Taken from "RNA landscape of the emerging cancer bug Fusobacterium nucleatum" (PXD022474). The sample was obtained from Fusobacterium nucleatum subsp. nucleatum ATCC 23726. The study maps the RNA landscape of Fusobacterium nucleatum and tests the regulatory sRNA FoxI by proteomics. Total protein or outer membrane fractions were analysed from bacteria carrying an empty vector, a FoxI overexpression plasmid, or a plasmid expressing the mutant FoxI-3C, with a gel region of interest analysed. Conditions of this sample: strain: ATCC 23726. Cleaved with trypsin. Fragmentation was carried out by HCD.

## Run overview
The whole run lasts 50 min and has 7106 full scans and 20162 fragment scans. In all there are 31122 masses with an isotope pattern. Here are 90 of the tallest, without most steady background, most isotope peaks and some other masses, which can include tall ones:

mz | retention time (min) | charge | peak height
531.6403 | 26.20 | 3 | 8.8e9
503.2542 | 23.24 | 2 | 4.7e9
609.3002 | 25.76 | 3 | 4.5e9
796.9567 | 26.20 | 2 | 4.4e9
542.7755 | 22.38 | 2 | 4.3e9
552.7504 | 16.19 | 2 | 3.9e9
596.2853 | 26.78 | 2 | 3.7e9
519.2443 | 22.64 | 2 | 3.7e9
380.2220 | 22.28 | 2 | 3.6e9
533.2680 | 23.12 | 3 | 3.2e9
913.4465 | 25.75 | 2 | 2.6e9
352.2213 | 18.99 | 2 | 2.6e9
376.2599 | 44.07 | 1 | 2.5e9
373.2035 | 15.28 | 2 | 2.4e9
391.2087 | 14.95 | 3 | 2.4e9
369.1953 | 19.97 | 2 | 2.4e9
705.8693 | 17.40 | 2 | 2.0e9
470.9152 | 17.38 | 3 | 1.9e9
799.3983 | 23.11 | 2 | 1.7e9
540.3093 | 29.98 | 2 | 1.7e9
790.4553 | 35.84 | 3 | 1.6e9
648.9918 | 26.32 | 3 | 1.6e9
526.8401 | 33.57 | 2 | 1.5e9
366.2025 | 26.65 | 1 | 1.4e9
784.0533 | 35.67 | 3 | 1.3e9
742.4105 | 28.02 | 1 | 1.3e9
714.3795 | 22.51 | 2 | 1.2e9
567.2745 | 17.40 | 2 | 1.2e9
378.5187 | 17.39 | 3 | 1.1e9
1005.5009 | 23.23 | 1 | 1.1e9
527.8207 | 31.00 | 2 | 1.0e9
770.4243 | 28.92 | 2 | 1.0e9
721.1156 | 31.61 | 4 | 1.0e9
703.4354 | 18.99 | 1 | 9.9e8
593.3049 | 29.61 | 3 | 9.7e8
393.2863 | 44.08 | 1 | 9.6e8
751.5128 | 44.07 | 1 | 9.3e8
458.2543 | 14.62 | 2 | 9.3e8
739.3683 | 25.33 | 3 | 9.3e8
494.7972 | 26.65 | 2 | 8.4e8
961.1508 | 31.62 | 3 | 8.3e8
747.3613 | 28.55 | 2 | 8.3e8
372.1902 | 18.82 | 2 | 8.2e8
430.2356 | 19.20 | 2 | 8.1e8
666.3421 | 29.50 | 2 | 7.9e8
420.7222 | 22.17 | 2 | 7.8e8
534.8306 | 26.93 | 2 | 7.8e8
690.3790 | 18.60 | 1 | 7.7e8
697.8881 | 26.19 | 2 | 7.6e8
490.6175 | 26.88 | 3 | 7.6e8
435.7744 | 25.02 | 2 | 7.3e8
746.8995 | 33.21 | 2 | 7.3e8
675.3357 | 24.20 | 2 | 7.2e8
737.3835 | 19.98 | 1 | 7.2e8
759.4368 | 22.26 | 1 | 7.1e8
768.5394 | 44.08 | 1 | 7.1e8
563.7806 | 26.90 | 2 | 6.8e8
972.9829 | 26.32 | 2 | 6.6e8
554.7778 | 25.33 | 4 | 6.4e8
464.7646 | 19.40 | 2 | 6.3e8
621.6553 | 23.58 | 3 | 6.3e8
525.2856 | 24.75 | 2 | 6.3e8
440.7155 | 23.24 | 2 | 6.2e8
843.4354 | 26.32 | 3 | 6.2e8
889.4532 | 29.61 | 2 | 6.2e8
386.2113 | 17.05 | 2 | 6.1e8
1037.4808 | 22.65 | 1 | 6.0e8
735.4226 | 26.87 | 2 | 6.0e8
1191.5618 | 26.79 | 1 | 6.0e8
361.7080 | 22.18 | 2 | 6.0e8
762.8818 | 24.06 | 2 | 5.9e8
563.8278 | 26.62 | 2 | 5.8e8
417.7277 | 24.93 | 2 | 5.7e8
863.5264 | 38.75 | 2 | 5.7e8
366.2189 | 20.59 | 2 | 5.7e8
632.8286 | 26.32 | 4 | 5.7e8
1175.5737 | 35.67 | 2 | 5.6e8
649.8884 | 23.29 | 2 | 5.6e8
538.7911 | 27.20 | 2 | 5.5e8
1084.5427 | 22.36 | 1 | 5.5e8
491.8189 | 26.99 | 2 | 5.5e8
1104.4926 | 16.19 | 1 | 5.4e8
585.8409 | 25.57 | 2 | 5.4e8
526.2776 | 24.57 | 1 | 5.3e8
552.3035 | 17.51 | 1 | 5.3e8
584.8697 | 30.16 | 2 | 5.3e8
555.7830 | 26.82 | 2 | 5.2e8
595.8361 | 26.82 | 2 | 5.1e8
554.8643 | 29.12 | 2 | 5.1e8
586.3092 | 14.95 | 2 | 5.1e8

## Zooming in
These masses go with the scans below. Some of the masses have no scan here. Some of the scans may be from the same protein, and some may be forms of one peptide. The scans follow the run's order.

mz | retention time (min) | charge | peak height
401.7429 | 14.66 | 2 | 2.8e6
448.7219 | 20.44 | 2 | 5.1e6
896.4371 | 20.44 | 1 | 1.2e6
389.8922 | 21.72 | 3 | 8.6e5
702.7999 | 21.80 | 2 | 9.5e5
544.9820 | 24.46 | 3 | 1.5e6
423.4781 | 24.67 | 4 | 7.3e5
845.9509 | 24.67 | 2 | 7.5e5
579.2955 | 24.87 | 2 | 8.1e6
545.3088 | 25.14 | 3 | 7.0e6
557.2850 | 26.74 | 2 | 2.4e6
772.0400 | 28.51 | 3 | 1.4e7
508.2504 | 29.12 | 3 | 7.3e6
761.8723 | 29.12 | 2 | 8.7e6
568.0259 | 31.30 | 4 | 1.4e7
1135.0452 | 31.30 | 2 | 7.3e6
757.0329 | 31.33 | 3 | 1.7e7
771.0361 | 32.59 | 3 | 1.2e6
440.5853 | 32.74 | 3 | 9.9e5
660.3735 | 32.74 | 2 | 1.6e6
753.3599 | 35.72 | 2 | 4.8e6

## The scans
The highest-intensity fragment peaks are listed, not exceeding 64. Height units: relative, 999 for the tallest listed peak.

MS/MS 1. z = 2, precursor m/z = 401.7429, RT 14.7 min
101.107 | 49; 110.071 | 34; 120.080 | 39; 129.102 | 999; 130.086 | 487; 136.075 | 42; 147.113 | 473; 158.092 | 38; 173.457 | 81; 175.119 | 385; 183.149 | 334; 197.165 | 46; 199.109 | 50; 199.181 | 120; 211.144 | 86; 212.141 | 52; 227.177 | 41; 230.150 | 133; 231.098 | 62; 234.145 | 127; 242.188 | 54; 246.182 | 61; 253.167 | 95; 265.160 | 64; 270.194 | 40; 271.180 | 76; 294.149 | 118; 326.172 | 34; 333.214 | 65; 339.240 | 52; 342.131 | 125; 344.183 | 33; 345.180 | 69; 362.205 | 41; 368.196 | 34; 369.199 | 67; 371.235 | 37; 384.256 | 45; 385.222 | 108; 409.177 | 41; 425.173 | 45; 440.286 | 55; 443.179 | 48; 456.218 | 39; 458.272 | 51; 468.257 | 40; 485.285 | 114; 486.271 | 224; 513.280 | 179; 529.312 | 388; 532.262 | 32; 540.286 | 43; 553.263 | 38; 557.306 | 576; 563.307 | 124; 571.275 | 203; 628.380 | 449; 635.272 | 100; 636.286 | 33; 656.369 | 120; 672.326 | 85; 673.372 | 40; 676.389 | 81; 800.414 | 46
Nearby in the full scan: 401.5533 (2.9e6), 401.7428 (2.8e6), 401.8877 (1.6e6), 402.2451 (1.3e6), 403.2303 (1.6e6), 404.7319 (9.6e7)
Peptide matches:
1) LRDTAVK: 65%
Peak identities: 147.113 (y1), 246.182 (y2), 270.194 (b2), 385.222 (b3), 486.271 (b4), 557.306 (b5), 656.369 (b6), 129.102 (y1-H2O), 130.086 (y1-NH3), 253.167 (b2-NH3), 368.196 (b3-NH3), 468.257 (b4-H2O), 540.286 (b5-NH3), 458.272 (a4), 529.312 (a5), 628.380 (a6), 101.107 (K immonium)

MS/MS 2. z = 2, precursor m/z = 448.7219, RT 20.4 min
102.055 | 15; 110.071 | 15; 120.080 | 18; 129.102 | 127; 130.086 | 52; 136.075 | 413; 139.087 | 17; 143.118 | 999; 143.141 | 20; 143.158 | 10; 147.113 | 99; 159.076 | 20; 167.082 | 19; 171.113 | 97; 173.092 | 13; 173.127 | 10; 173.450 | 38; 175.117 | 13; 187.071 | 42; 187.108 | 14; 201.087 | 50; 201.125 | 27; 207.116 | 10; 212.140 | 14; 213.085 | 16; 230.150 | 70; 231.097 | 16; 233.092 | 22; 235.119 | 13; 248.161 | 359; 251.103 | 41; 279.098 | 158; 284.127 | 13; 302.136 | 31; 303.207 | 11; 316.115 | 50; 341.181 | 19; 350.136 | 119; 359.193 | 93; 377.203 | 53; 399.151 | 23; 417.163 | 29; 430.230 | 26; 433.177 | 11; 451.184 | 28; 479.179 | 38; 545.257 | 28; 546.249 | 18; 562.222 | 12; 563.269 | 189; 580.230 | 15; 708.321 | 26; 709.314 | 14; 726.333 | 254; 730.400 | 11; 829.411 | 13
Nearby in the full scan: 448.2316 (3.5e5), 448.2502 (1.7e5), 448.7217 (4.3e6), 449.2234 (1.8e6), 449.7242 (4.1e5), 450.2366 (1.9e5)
Peptide matches:
1) GIYDAETK: 85%
Peak identities: 147.113 (y1), 248.161 (y2), 377.203 (y3), 563.269 (y5), 726.333 (y6), 171.113 (b2), 129.102 (y1-H2O), 130.086 (y1-NH3), 230.150 (y2-H2O), 359.193 (y3-H2O), 430.230 (y4-H2O), 545.257 (y5-H2O), 546.249 (y5-NH3), 708.321 (y6-H2O), 709.314 (y6-NH3), 143.118 (a2), 159.076 (DA-CO internal), 173.092 (AE-CO internal), 187.071 (DA internal), 201.087 (AE internal), 213.085 (ET-H2O internal), 231.097 (ET internal), 251.103 (YD-CO internal), 279.098 (YD internal), 284.127 (AET-H2O internal), 302.136 (AET internal), 316.115 (DAE internal), 350.136 (YDA internal), 417.163 (DAET internal), 479.179 (YDAE internal), 102.055 (E immonium), 136.075 (Y immonium)

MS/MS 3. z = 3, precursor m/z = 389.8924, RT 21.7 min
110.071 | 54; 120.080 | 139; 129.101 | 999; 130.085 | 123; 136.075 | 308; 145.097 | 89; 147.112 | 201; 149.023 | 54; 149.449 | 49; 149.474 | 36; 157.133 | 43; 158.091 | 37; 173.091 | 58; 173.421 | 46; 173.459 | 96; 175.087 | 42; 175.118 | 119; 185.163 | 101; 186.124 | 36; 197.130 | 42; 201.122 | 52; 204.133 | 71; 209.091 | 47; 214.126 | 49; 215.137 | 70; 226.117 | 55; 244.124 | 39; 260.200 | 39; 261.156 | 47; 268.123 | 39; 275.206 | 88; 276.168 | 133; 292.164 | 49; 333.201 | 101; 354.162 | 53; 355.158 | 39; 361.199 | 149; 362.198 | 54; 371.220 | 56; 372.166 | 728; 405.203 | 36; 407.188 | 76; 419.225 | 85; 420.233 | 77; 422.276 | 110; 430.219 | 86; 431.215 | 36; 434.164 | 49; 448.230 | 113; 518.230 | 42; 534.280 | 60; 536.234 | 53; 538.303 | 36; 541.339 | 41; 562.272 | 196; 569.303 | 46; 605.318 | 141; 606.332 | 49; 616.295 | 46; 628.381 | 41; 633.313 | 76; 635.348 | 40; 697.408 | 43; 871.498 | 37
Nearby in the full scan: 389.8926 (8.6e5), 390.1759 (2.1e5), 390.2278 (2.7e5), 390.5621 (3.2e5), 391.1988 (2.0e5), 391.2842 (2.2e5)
Peptide matches:
1) RGFSNAIFKK: 99%
Peak identities: 147.112 (y1), 275.206 (y2), 422.276 (y3), 214.126 (b2), 361.199 (b3), 448.230 (b4), 562.272 (b5), 633.313 (b6), 129.101 (y1-H2O), 130.085 (y1-NH3), 430.219 (b4-H2O), 616.295 (b6-NH3), 333.201 (a3), 420.233 (a4), 534.280 (a5), 605.318 (a6), 120.080 (F immonium)

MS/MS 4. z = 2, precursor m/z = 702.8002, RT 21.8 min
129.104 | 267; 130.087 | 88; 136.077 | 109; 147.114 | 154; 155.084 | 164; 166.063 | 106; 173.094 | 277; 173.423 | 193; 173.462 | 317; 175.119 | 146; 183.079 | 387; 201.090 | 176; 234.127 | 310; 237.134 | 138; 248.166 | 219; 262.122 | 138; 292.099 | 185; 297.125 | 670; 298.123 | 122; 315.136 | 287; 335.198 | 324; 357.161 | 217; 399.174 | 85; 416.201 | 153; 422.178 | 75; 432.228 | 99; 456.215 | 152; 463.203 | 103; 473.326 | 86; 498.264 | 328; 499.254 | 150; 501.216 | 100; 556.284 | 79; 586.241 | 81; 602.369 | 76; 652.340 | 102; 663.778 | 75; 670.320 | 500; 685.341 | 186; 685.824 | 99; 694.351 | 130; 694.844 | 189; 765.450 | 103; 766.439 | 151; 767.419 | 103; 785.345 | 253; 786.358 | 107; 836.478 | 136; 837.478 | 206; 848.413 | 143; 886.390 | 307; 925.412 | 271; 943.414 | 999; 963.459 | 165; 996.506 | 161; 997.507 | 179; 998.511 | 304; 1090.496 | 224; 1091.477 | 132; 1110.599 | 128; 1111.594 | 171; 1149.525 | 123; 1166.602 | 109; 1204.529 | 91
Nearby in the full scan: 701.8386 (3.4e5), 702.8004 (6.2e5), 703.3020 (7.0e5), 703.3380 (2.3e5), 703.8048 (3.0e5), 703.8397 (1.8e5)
Peptide matches:
1) EANFGTDGDYSTK: 99%
Peak identities: 147.114 (y1), 248.166 (y2), 335.198 (y3), 498.264 (y4), 670.320 (y6), 785.345 (y7), 886.390 (y8), 943.414 (y9), 1204.529 (y11), 201.090 (b2), 315.136 (b3), 129.104 (y1-H2O), 130.087 (y1-NH3), 925.412 (y9-H2O), 463.203 (y9-H2O^2+), 183.079 (b2-H2O), 297.125 (b3-H2O), 501.216 (b5-H2O), 173.094 (a2), 136.077 (Y immonium)

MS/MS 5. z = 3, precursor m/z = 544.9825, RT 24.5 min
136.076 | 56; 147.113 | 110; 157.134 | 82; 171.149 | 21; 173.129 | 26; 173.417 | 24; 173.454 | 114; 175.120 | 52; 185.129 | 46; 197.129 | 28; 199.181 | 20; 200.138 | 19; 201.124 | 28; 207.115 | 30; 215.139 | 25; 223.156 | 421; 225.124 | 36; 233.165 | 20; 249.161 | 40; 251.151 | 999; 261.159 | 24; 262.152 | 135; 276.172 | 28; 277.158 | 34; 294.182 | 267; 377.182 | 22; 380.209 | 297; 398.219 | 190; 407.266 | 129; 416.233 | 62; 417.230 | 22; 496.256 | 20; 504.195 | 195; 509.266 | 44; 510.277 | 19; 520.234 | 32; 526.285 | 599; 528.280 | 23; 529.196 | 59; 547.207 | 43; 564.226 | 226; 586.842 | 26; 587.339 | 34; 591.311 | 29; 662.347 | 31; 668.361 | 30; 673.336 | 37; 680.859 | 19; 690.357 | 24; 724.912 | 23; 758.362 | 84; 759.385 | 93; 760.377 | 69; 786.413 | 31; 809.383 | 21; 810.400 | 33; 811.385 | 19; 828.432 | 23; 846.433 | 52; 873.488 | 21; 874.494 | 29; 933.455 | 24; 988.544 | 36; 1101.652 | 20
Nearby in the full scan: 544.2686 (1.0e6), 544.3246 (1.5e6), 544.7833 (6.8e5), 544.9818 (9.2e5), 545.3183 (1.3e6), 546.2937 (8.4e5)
Peptide matches:
1) ALLYAINGGKDELKK: 45%
2) ALLYAINGGKDEIKK: 45%
Peak identities, assuming the first: 147.113 (y1), 874.494 (y8), 988.544 (y9), 586.842 (y11^2+), 668.361 (y12^2+), 724.912 (y13^2+), 185.129 (b2), 873.488 (b9), 157.134 (a2), 136.076 (Y immonium), 587.339 (y11^2+ isotope)

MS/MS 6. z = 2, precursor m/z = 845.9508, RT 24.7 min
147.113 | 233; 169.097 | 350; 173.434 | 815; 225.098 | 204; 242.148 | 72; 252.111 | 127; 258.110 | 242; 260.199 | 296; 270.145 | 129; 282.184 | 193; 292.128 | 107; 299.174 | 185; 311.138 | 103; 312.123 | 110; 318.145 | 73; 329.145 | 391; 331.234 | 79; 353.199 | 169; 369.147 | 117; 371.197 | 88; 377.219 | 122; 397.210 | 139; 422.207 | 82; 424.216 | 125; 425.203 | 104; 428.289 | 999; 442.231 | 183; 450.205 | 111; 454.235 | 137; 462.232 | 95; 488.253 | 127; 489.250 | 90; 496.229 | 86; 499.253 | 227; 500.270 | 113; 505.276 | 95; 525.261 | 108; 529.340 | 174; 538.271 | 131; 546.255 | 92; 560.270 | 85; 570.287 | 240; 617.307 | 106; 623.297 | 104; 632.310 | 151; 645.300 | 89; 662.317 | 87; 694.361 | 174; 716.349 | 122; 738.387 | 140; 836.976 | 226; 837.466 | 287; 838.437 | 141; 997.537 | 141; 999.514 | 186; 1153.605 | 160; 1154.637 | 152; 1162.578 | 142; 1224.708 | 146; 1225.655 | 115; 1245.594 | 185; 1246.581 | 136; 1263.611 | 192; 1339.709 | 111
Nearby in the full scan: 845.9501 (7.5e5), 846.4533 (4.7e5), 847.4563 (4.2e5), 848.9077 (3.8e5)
Peptide matches:
1) KSHNAGVFSAYTPAIK: 99%
Peak identities: 147.113 (y1), 260.199 (y2), 331.234 (y3), 428.289 (y4), 529.340 (y5), 997.537 (y9), 1153.605 (y11), 738.387 (y14^2+), 353.199 (b3), 538.271 (b5), 694.361 (b7), 999.514 (b10), 1162.578 (b11), 1263.611 (b12), 632.310 (b12^2+), 716.349 (b14^2+), 450.205 (b4-NH3), 1245.594 (b12-H2O), 1246.581 (b12-NH3), 623.297 (b12-H2O^2+), 270.145 (TPA internal)

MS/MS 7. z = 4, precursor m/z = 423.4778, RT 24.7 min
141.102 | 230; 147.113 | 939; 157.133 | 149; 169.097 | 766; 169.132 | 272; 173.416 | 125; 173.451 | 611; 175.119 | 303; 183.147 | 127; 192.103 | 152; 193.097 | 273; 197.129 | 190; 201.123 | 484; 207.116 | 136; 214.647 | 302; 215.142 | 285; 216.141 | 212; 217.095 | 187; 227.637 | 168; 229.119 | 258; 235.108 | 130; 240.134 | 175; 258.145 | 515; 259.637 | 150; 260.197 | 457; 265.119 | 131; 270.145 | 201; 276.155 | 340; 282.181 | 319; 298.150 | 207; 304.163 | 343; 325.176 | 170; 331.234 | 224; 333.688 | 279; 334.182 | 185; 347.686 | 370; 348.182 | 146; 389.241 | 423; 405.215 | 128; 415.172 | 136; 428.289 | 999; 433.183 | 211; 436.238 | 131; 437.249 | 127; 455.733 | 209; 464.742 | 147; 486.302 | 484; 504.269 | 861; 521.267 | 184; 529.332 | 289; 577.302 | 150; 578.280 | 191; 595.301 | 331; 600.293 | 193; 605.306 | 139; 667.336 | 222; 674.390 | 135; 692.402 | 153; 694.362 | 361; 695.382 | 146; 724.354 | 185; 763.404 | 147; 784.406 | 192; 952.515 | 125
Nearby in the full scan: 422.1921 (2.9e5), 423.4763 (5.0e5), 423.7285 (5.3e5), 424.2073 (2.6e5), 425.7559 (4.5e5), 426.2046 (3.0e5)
The same neutral mass as scan 6, at another charge and at about the same time. Recurring here: scan 6's b7, y1, y2, y3, y4 and y5.
Peptide matches:
1) KSHNAGVFSAYTPAIK: 99%
Peak identities: 147.113 (y1), 260.197 (y2), 331.234 (y3), 428.289 (y4), 214.647 (y4^2+), 529.332 (y5), 692.402 (y6), 595.301 (b6), 298.150 (b6^2+), 694.362 (b7), 347.686 (b7^2+), 464.742 (b9^2+), 674.390 (y6-H2O), 455.733 (b9-H2O^2+), 270.145 (TPA internal), 282.181 (PAI internal), 405.215 (VFSA internal)

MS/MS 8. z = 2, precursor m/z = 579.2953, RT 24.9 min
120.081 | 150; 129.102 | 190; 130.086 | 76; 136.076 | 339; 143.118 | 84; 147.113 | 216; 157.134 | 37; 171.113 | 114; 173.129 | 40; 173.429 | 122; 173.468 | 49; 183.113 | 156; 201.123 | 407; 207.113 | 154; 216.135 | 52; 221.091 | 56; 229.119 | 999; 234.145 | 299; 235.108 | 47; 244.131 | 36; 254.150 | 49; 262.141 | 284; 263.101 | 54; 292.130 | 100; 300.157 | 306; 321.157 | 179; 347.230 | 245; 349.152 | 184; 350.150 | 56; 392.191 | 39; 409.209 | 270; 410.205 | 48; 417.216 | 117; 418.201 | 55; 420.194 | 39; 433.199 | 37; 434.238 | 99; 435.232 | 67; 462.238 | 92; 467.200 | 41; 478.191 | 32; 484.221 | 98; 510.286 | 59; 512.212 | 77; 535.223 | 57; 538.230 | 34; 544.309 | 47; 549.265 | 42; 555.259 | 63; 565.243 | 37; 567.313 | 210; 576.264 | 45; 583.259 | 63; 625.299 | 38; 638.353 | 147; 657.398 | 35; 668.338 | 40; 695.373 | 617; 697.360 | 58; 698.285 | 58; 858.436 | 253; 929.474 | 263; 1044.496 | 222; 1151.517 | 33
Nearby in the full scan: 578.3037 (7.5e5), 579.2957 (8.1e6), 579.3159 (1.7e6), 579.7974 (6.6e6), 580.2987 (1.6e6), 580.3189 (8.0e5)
Peptide matches:
1) IDAYGAGYISK: 99%
Peak identities: 147.113 (y1), 234.145 (y2), 347.230 (y3), 567.313 (y5), 638.353 (y6), 695.373 (y7), 858.436 (y8), 929.474 (y9), 1044.496 (y10), 229.119 (b2), 300.157 (b3), 129.102 (y1-H2O), 130.086 (y1-NH3), 216.135 (y2-H2O), 201.123 (a2), 207.113 (AY-CO internal), 221.091 (YG internal), 235.108 (AY internal), 292.130 (AYG internal), 349.152 (YGAG internal), 136.076 (Y immonium)

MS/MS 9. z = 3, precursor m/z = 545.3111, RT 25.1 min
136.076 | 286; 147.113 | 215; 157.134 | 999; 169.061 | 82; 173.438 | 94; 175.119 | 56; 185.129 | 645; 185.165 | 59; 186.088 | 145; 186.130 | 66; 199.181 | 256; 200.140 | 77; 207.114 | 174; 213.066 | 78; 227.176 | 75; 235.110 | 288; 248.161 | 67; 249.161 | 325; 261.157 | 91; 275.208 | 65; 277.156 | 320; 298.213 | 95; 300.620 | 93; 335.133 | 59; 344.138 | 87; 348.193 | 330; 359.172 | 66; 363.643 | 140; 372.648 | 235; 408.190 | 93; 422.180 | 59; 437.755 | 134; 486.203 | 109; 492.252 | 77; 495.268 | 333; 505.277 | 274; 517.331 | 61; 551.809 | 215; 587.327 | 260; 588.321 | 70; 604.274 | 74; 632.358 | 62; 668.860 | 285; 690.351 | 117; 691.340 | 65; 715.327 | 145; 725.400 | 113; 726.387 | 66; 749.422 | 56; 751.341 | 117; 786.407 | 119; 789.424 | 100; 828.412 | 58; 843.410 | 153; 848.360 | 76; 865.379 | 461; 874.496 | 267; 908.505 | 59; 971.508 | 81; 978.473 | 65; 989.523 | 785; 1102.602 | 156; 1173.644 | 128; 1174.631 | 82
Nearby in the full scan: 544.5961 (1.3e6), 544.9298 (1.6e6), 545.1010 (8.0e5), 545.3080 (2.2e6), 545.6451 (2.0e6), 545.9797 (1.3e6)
Peptide matches:
1) ALLYAIN[Deamidated]GGKDELKK: 50%
2) ALLYAIN[Deamidated]GGKDEIKK: 50%
Peak identities, assuming the first: 147.113 (y1), 275.208 (y2), 517.331 (y4), 632.358 (y5), 874.496 (y8), 437.755 (y8^2+), 989.523 (y9), 495.268 (y9^2+), 1102.602 (y10), 551.809 (y10^2+), 1173.644 (y11), 587.327 (y11^2+), 668.860 (y12^2+), 725.400 (y13^2+), 185.129 (b2), 298.213 (b3), 971.508 (y9-H2O), 157.134 (a2), 199.181 (LL-CO internal), 207.114 (YA-CO internal), 227.176 (LL internal), 235.110 (YA internal), 249.161 (LY-CO internal), 277.156 (LY internal), 348.193 (LYA internal), 136.076 (Y immonium)

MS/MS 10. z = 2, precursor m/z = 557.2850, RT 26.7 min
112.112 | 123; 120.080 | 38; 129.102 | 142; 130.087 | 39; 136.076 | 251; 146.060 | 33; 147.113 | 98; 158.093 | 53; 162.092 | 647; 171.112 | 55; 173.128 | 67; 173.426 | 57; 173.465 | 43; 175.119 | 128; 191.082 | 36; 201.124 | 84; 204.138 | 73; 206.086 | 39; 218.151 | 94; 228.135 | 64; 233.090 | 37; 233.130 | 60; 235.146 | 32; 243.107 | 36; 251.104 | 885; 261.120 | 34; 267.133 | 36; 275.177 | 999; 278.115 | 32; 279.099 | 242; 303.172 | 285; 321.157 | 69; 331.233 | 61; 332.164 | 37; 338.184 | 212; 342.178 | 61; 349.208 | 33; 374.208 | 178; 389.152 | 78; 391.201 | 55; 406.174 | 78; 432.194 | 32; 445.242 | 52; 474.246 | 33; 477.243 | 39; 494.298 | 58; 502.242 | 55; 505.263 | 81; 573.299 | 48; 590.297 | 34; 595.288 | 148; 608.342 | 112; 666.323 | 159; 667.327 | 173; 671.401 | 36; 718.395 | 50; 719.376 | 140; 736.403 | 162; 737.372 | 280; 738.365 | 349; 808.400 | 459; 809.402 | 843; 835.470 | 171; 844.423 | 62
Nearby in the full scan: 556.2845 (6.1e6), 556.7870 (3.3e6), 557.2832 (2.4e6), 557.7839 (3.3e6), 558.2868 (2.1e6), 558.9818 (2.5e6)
Peptide matches:
1) DYVQNYLAK: 99%
Peak identities: 147.113 (y1), 218.151 (y2), 331.233 (y3), 494.298 (y4), 608.342 (y5), 736.403 (y6), 835.470 (y7), 279.099 (b2), 129.102 (y1-H2O), 130.087 (y1-NH3), 201.124 (y2-NH3), 719.376 (y6-NH3), 251.104 (a2), 342.178 (VQN internal), 391.201 (YVQ internal), 406.174 (QNY internal), 136.076 (Y immonium)

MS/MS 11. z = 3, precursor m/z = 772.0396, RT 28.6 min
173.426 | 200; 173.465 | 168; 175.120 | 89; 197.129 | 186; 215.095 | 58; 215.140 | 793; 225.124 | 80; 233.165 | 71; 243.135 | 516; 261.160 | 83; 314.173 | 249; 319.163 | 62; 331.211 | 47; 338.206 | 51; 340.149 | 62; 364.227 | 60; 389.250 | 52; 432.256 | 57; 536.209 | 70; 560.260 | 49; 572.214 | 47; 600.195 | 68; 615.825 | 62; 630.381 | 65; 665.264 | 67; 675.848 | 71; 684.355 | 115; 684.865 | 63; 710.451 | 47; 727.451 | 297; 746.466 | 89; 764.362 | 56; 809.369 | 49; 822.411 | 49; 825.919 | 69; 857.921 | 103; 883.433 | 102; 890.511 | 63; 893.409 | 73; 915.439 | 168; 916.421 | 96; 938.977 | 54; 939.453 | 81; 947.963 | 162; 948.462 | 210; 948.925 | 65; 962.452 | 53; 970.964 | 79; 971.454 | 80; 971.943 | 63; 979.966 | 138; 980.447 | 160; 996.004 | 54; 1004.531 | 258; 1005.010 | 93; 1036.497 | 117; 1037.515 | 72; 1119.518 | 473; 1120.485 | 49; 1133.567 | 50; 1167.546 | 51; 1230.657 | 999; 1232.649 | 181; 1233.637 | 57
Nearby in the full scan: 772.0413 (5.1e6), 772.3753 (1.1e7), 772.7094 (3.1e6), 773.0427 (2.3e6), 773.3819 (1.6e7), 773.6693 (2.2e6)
Peptide matches:
1) ELLEDAM[Oxidation]EHPENYPQLTIR: 99%
Peak identities: 175.120 (y1), 389.250 (y3), 630.381 (y5), 727.451 (y6), 364.227 (y6^2+), 890.511 (y7), 1230.657 (y10), 615.825 (y10^2+), 684.355 (y11^2+), 822.411 (y13^2+), 857.921 (y14^2+), 915.439 (y15^2+), 979.966 (y16^2+), 1036.497 (y17^2+), 243.135 (b2), 675.848 (y11-NH3^2+), 825.919 (y14-CH4SO^2+), 883.433 (y15-CH4SO^2+), 970.964 (y16-H2O^2+), 971.454 (y16-NH3^2+), 225.124 (b2-H2O), 338.206 (b3-H2O), 215.140 (a2)

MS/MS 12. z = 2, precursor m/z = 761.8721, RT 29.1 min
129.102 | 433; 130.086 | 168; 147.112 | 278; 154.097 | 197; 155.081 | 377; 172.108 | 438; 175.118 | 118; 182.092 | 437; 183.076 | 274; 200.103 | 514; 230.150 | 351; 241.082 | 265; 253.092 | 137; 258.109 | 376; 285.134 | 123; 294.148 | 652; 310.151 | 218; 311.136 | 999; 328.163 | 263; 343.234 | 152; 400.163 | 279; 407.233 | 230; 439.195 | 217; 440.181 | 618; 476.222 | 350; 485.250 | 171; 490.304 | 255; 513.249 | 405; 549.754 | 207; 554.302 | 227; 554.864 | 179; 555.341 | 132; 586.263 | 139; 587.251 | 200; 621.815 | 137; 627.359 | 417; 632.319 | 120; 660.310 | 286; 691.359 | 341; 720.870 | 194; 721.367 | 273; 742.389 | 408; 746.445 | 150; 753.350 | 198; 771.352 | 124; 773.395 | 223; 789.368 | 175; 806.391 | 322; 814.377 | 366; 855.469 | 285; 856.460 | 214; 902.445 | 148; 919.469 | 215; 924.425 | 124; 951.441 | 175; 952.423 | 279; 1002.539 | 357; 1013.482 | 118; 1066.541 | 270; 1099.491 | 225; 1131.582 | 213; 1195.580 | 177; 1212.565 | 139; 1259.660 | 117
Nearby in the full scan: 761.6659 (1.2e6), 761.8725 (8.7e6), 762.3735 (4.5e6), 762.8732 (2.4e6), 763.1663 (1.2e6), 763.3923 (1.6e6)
Peptide matches:
1) QAQEFIDHFIM[Oxidation]K: 99%
Peak identities: 147.112 (y1), 294.148 (y2), 407.233 (y3), 554.302 (y4), 691.359 (y5), 806.391 (y6), 919.469 (y7), 1066.541 (y8), 1195.580 (y9), 200.103 (b2), 328.163 (b3), 129.102 (y1-H2O), 130.086 (y1-NH3), 230.150 (y2-CH4SO), 343.234 (y3-CH4SO), 490.304 (y4-CH4SO), 627.359 (y5-CH4SO), 742.389 (y6-CH4SO), 789.368 (y6-NH3), 855.469 (y7-CH4SO), 902.445 (y7-NH3), 1002.539 (y8-CH4SO), 1131.582 (y9-CH4SO), 182.092 (b2-H2O), 183.076 (b2-NH3), 310.151 (b3-H2O), 311.136 (b3-NH3), 439.195 (b4-H2O), 440.181 (b4-NH3), 586.263 (b5-H2O), 587.251 (b5-NH3), 814.377 (b7-H2O), 951.441 (b8-H2O), 952.423 (b8-NH3), 476.222 (b8-H2O^2+), 1099.491 (b9-NH3), 549.754 (b9-H2O^2+), 1212.565 (b10-NH3), 172.108 (a2), 753.350 (precursor-NH3^2+), 253.092 (DH internal), 258.109 (QE internal), 285.134 (HF internal), 400.163 (DHF internal), 513.249 (FIDH internal)

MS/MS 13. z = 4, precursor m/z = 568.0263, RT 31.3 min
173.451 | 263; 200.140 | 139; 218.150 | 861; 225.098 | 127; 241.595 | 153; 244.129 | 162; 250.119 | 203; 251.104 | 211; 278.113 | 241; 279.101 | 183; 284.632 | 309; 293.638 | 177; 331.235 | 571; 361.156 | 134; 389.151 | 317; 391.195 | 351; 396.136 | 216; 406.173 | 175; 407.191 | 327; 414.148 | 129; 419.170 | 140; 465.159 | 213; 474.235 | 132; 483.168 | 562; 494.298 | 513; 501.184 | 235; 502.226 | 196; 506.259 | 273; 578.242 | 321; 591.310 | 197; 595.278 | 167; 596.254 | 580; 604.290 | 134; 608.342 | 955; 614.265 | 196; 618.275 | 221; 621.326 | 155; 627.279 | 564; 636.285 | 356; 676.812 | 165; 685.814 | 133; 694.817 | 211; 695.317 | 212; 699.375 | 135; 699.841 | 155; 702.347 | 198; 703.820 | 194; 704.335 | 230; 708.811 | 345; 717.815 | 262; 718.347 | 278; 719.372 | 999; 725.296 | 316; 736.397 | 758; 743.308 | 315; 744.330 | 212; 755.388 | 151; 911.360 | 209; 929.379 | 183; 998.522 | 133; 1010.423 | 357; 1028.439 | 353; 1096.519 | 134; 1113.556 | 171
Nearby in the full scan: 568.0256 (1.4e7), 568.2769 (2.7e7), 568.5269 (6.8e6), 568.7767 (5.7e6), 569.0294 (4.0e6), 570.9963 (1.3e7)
Compared with scan 10, the neutral mass is about 1155.52 Da heavier. Shared peaks include that scan's y2, y3, y4, y5 and y6.
Peptide matches:
1) EM[Oxidation]HSLEEGVKDYVQNYLAK: 99%
Peak identities: 218.150 (y2), 331.235 (y3), 494.298 (y4), 608.342 (y5), 736.397 (y6), 998.522 (y8), 1113.556 (y9), 621.326 (y10^2+), 699.375 (y12^2+), 414.148 (b3), 501.184 (b4), 614.265 (b5), 743.308 (b6), 929.379 (b8), 1028.439 (b9), 636.285 (b11^2+), 717.815 (b12^2+), 200.140 (y2-H2O), 591.310 (y5-NH3), 719.372 (y6-NH3), 1096.519 (y9-NH3), 755.388 (y13-NH3^2+), 396.136 (b3-H2O), 483.168 (b4-H2O), 596.254 (b5-H2O), 725.296 (b6-H2O), 911.360 (b8-H2O), 1010.423 (b9-H2O), 627.279 (b11-H2O^2+), 708.811 (b12-H2O^2+), 225.098 (HS internal), 244.129 (KD internal), 250.119 (NY-CO internal), 278.113 (NY internal), 406.173 (QNY internal), 407.191 (KDY internal), 506.259 (VKDY internal)

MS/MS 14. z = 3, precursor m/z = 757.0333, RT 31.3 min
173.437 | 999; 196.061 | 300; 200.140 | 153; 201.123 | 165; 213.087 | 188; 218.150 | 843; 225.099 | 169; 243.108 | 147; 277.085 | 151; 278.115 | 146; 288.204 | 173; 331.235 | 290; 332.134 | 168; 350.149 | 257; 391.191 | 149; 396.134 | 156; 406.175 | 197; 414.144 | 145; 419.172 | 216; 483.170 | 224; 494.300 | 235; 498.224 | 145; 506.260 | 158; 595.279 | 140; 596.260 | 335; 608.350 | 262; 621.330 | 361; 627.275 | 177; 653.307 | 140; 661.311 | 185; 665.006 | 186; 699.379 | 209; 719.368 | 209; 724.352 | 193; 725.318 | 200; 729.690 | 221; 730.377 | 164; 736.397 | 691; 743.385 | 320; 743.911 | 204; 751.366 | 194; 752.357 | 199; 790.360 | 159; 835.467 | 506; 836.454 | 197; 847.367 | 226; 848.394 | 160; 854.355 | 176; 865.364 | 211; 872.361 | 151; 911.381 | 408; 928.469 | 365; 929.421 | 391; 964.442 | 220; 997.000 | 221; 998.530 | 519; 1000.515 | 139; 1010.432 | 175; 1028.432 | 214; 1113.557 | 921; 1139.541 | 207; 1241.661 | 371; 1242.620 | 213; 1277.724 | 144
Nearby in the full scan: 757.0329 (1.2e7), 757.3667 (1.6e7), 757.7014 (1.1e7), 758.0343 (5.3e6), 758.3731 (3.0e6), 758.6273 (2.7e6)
Same neutral mass as scan 13, at another charge and at about the same time. Recurring here: that scan's y3, y4, y5, y6, y8, y9, y10^2+ and y12^2+.
Peptide matches:
1) EM[Oxidation]HSLEEGVKDYVQNYLAK: 99%
Peak identities: 218.150 (y2), 331.235 (y3), 494.300 (y4), 608.350 (y5), 736.397 (y6), 835.467 (y7), 998.530 (y8), 1113.557 (y9), 1241.661 (y10), 621.330 (y10^2+), 699.379 (y12^2+), 928.469 (y16^2+), 997.000 (y17^2+), 665.006 (y17^3+), 277.085 (b2), 414.144 (b3), 1028.432 (b9), 200.140 (y2-H2O), 201.123 (y2-NH3), 719.368 (y6-NH3), 213.087 (b2-CH4SO), 350.149 (b3-CH4SO), 396.134 (b3-H2O), 483.170 (b4-H2O), 865.364 (b8-CH4SO), 964.442 (b9-CH4SO), 1010.432 (b9-H2O), 627.275 (b11-H2O^2+), 751.366 (precursor-NH3^3+), 225.099 (HS internal), 243.108 (QN internal), 278.115 (NY internal), 406.175 (QNY internal), 506.260 (VKDY internal)

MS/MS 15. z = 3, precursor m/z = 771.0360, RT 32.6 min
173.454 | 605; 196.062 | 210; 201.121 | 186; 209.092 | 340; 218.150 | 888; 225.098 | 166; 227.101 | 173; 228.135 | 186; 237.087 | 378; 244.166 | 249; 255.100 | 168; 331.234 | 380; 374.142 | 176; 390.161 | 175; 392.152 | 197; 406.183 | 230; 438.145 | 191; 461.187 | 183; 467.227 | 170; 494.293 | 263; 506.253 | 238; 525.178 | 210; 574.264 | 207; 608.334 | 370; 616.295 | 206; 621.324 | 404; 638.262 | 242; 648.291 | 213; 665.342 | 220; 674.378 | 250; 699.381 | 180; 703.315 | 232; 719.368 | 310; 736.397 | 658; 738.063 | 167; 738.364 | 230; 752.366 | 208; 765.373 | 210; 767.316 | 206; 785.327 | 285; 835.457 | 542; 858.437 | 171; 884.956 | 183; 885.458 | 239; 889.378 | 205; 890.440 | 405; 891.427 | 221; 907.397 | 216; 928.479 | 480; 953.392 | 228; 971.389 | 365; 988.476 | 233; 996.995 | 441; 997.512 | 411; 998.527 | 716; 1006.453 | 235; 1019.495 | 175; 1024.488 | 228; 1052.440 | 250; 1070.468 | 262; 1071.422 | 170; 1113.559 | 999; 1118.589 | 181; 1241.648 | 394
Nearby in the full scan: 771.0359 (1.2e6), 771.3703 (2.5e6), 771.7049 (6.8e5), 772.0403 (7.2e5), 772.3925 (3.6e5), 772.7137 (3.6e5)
Peptide matches:
1) [Acetyl]-EM[Oxidation]HSLEEGVKDYVQNYLAK: 45%
Peak identities: 218.150 (y2), 331.234 (y3), 494.293 (y4), 608.334 (y5), 736.397 (y6), 835.457 (y7), 998.527 (y8), 1113.559 (y9), 1241.648 (y10), 621.324 (y10^2+), 699.381 (y12^2+), 884.956 (y15^2+), 928.479 (y16^2+), 996.995 (y17^2+), 785.327 (b6), 971.389 (b8), 201.121 (y2-NH3), 719.368 (y6-NH3), 988.476 (y17-NH3^2+), 392.152 (b3-CH4SO), 438.145 (b3-H2O), 525.178 (b4-H2O), 638.262 (b5-H2O), 767.316 (b6-H2O), 1052.440 (b9-H2O), 648.291 (b11-H2O^2+), 765.373 (precursor-NH3^3+), 225.098 (HS internal), 228.135 (VQ internal), 467.227 (HSLE internal), 885.458 (y15^2+ isotope)

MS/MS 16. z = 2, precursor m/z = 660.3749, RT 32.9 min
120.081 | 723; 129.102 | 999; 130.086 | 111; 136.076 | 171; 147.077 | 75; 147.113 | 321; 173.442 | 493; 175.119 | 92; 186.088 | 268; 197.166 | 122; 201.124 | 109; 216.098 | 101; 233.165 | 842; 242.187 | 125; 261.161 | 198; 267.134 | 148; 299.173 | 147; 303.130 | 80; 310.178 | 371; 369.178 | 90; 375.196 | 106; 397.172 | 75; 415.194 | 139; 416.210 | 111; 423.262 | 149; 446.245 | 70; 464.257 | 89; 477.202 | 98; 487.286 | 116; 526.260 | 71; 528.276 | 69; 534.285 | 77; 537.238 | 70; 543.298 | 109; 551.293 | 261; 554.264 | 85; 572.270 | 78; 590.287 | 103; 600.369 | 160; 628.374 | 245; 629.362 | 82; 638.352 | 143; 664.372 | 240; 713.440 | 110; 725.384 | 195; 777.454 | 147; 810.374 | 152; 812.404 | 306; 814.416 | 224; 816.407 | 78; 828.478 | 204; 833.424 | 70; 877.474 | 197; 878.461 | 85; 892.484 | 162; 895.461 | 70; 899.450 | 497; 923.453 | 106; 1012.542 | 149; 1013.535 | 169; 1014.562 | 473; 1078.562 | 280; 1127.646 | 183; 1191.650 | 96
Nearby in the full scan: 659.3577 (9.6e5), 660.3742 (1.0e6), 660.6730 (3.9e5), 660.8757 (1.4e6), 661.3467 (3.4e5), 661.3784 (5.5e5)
Peptide matches:
1) KLWDILSGM[Oxidation]LK: 99%
Peak identities: 147.113 (y1), 464.257 (y4), 551.293 (y5), 664.372 (y6), 777.454 (y7), 892.484 (y8), 1078.562 (y9), 1191.650 (y10), 242.187 (b2), 543.298 (b4), 129.102 (y1-H2O), 130.086 (y1-NH3), 446.245 (y4-H2O), 487.286 (y5-CH4SO), 1014.562 (y9-CH4SO), 1127.646 (y10-CH4SO), 526.260 (b4-NH3), 628.374 (precursor-CH4SO^2+)

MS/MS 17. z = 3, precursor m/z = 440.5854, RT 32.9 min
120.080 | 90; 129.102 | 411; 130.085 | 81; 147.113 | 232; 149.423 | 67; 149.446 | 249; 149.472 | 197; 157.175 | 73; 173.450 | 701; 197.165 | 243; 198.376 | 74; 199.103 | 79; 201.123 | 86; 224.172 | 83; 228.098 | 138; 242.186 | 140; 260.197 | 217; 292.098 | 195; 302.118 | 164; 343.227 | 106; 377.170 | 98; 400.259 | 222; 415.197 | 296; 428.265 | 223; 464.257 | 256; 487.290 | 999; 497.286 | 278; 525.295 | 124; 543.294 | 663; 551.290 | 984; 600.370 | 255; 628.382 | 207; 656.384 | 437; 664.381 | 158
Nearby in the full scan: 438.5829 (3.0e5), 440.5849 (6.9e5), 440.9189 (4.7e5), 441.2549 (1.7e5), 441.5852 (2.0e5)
The same neutral mass as scan 16, at another charge and at about the same time. The peaks in common include scan 16's b2, b4, y1, y4, y5 and y6.
Peptide matches:
1) KLWDILSGM[Oxidation]LK: 99%
Peak identities: 147.113 (y1), 260.197 (y2), 464.257 (y4), 551.290 (y5), 664.381 (y6), 242.186 (b2), 428.265 (b3), 543.294 (b4), 656.384 (b5), 129.102 (y1-H2O), 130.085 (y1-NH3), 400.259 (y4-CH4SO), 487.290 (y5-CH4SO), 600.370 (y6-CH4SO), 224.172 (b2-H2O), 628.382 (a5), 292.098 (SGM[Oxidation] internal), 415.197 (LWD internal)

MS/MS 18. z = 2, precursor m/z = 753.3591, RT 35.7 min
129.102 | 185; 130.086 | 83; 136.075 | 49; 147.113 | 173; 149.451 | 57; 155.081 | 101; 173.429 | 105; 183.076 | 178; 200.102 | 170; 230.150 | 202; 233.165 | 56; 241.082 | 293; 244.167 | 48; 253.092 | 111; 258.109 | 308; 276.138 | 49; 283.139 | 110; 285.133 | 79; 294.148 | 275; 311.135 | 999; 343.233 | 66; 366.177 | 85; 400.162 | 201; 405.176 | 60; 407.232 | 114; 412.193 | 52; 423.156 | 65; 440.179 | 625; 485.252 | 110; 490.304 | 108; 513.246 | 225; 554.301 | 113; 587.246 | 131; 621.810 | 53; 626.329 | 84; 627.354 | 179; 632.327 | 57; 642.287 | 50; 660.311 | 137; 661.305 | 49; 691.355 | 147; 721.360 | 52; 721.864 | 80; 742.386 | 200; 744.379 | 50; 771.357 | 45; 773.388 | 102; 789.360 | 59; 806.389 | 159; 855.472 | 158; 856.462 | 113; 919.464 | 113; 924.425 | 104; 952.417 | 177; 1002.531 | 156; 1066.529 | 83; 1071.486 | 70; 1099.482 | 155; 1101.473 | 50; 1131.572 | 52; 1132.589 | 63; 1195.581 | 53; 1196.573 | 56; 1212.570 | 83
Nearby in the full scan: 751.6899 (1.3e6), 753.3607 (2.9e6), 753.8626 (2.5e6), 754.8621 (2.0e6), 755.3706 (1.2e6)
Against scan 12, the neutral mass is about 17.03 Da lighter. Shared peaks include scan 12's y2, y3, y4, y5, y6, y7, y8 and y9. Moved by the same mass: that scan's b2 to 183.076, b3 to 311.135.
Peptide matches:
1) [Gln->pyro-Glu]-QAQEFIDHFIM[Oxidation]K: 99%
Peak identities: 147.113 (y1), 294.148 (y2), 407.232 (y3), 554.301 (y4), 691.355 (y5), 806.389 (y6), 919.464 (y7), 1066.529 (y8), 1195.581 (y9), 183.076 (b2), 311.135 (b3), 440.179 (b4), 587.246 (b5), 952.417 (b8), 1099.482 (b9), 1212.570 (b10), 129.102 (y1-H2O), 130.086 (y1-NH3), 230.150 (y2-CH4SO), 276.138 (y2-H2O), 343.233 (y3-CH4SO), 490.304 (y4-CH4SO), 742.386 (y6-CH4SO), 789.360 (y6-NH3), 855.472 (y7-CH4SO), 423.156 (b4-NH3), 155.081 (a2), 283.139 (a3), 924.425 (a8), 1071.486 (a9), 721.360 (precursor-CH4SO^2+), 200.102 (AQ internal), 253.092 (DH internal), 258.109 (QE internal), 285.133 (HF internal), 366.177 (IDH internal), 400.162 (DHF internal), 405.176 (QEF internal), 513.246 (FIDH internal), 721.864 (precursor-CH4SO^2+ isotope)

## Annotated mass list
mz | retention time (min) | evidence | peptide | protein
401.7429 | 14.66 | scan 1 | LRDTAVK (uncertain) | -
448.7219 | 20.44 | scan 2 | GIYDAETK | pflB
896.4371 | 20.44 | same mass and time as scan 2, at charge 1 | GIYDAETK | pflB
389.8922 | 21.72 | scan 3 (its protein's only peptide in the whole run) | RGFSNAIFKK | rplO (rests on one peptide)
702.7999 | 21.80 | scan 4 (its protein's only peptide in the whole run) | EANFGTDGDYSTK | metG (rests on one peptide)
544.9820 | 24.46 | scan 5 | ALLYAINGGKDELKK (I or L uncertain) | pflB
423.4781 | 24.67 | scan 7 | KSHNAGVFSAYTPAIK | pflB
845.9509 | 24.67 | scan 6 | KSHNAGVFSAYTPAIK | pflB
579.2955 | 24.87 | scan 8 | IDAYGAGYISK | pflB
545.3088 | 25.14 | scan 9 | ALLYAIN[Deamidated]GGKDELKK (I or L uncertain) | pflB
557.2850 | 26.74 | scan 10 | DYVQNYLAK | hldD
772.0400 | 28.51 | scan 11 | ELLEDAM[Oxidation]EHPENYPQLTIR | pflB
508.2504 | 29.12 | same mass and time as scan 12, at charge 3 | QAQEFIDHFIM[Oxidation]K | pflB
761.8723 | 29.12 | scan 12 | QAQEFIDHFIM[Oxidation]K | pflB
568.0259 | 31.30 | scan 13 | EM[Oxidation]HSLEEGVKDYVQNYLAK | hldD
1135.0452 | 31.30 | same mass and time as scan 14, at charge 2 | EM[Oxidation]HSLEEGVKDYVQNYLAK | hldD
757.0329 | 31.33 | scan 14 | EM[Oxidation]HSLEEGVKDYVQNYLAK | hldD
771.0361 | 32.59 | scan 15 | [Acetyl]-EM[Oxidation]HSLEEGVKDYVQNYLAK (only a guess) | hldD, if the peptide is right
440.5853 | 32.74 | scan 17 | KLWDILSGM[Oxidation]LK | pflB
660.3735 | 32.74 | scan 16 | KLWDILSGM[Oxidation]LK | pflB
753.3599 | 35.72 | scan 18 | [Gln->pyro-Glu]-QAQEFIDHFIM[Oxidation]K | pflB

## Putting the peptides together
- Scans 2, 5, 6, 7, 8, 9, 11, 12, 16, 17 and 18: 7 peptides of Formate acetyltransferase (pflB, D5RDZ7). These scans cover residues 45-55, 61-68, 73-83, 134-149, 288-299, 428-442 and 697-715 of its 743 residues.
- Scans 10, 13 and 14: 2 peptides of ADP-L-glycero-D-manno-heptose-6-epimerase (hldD, Q8RIA5). These scans cover residues 309-327 of its 332 residues. Scan 15 may belong here too.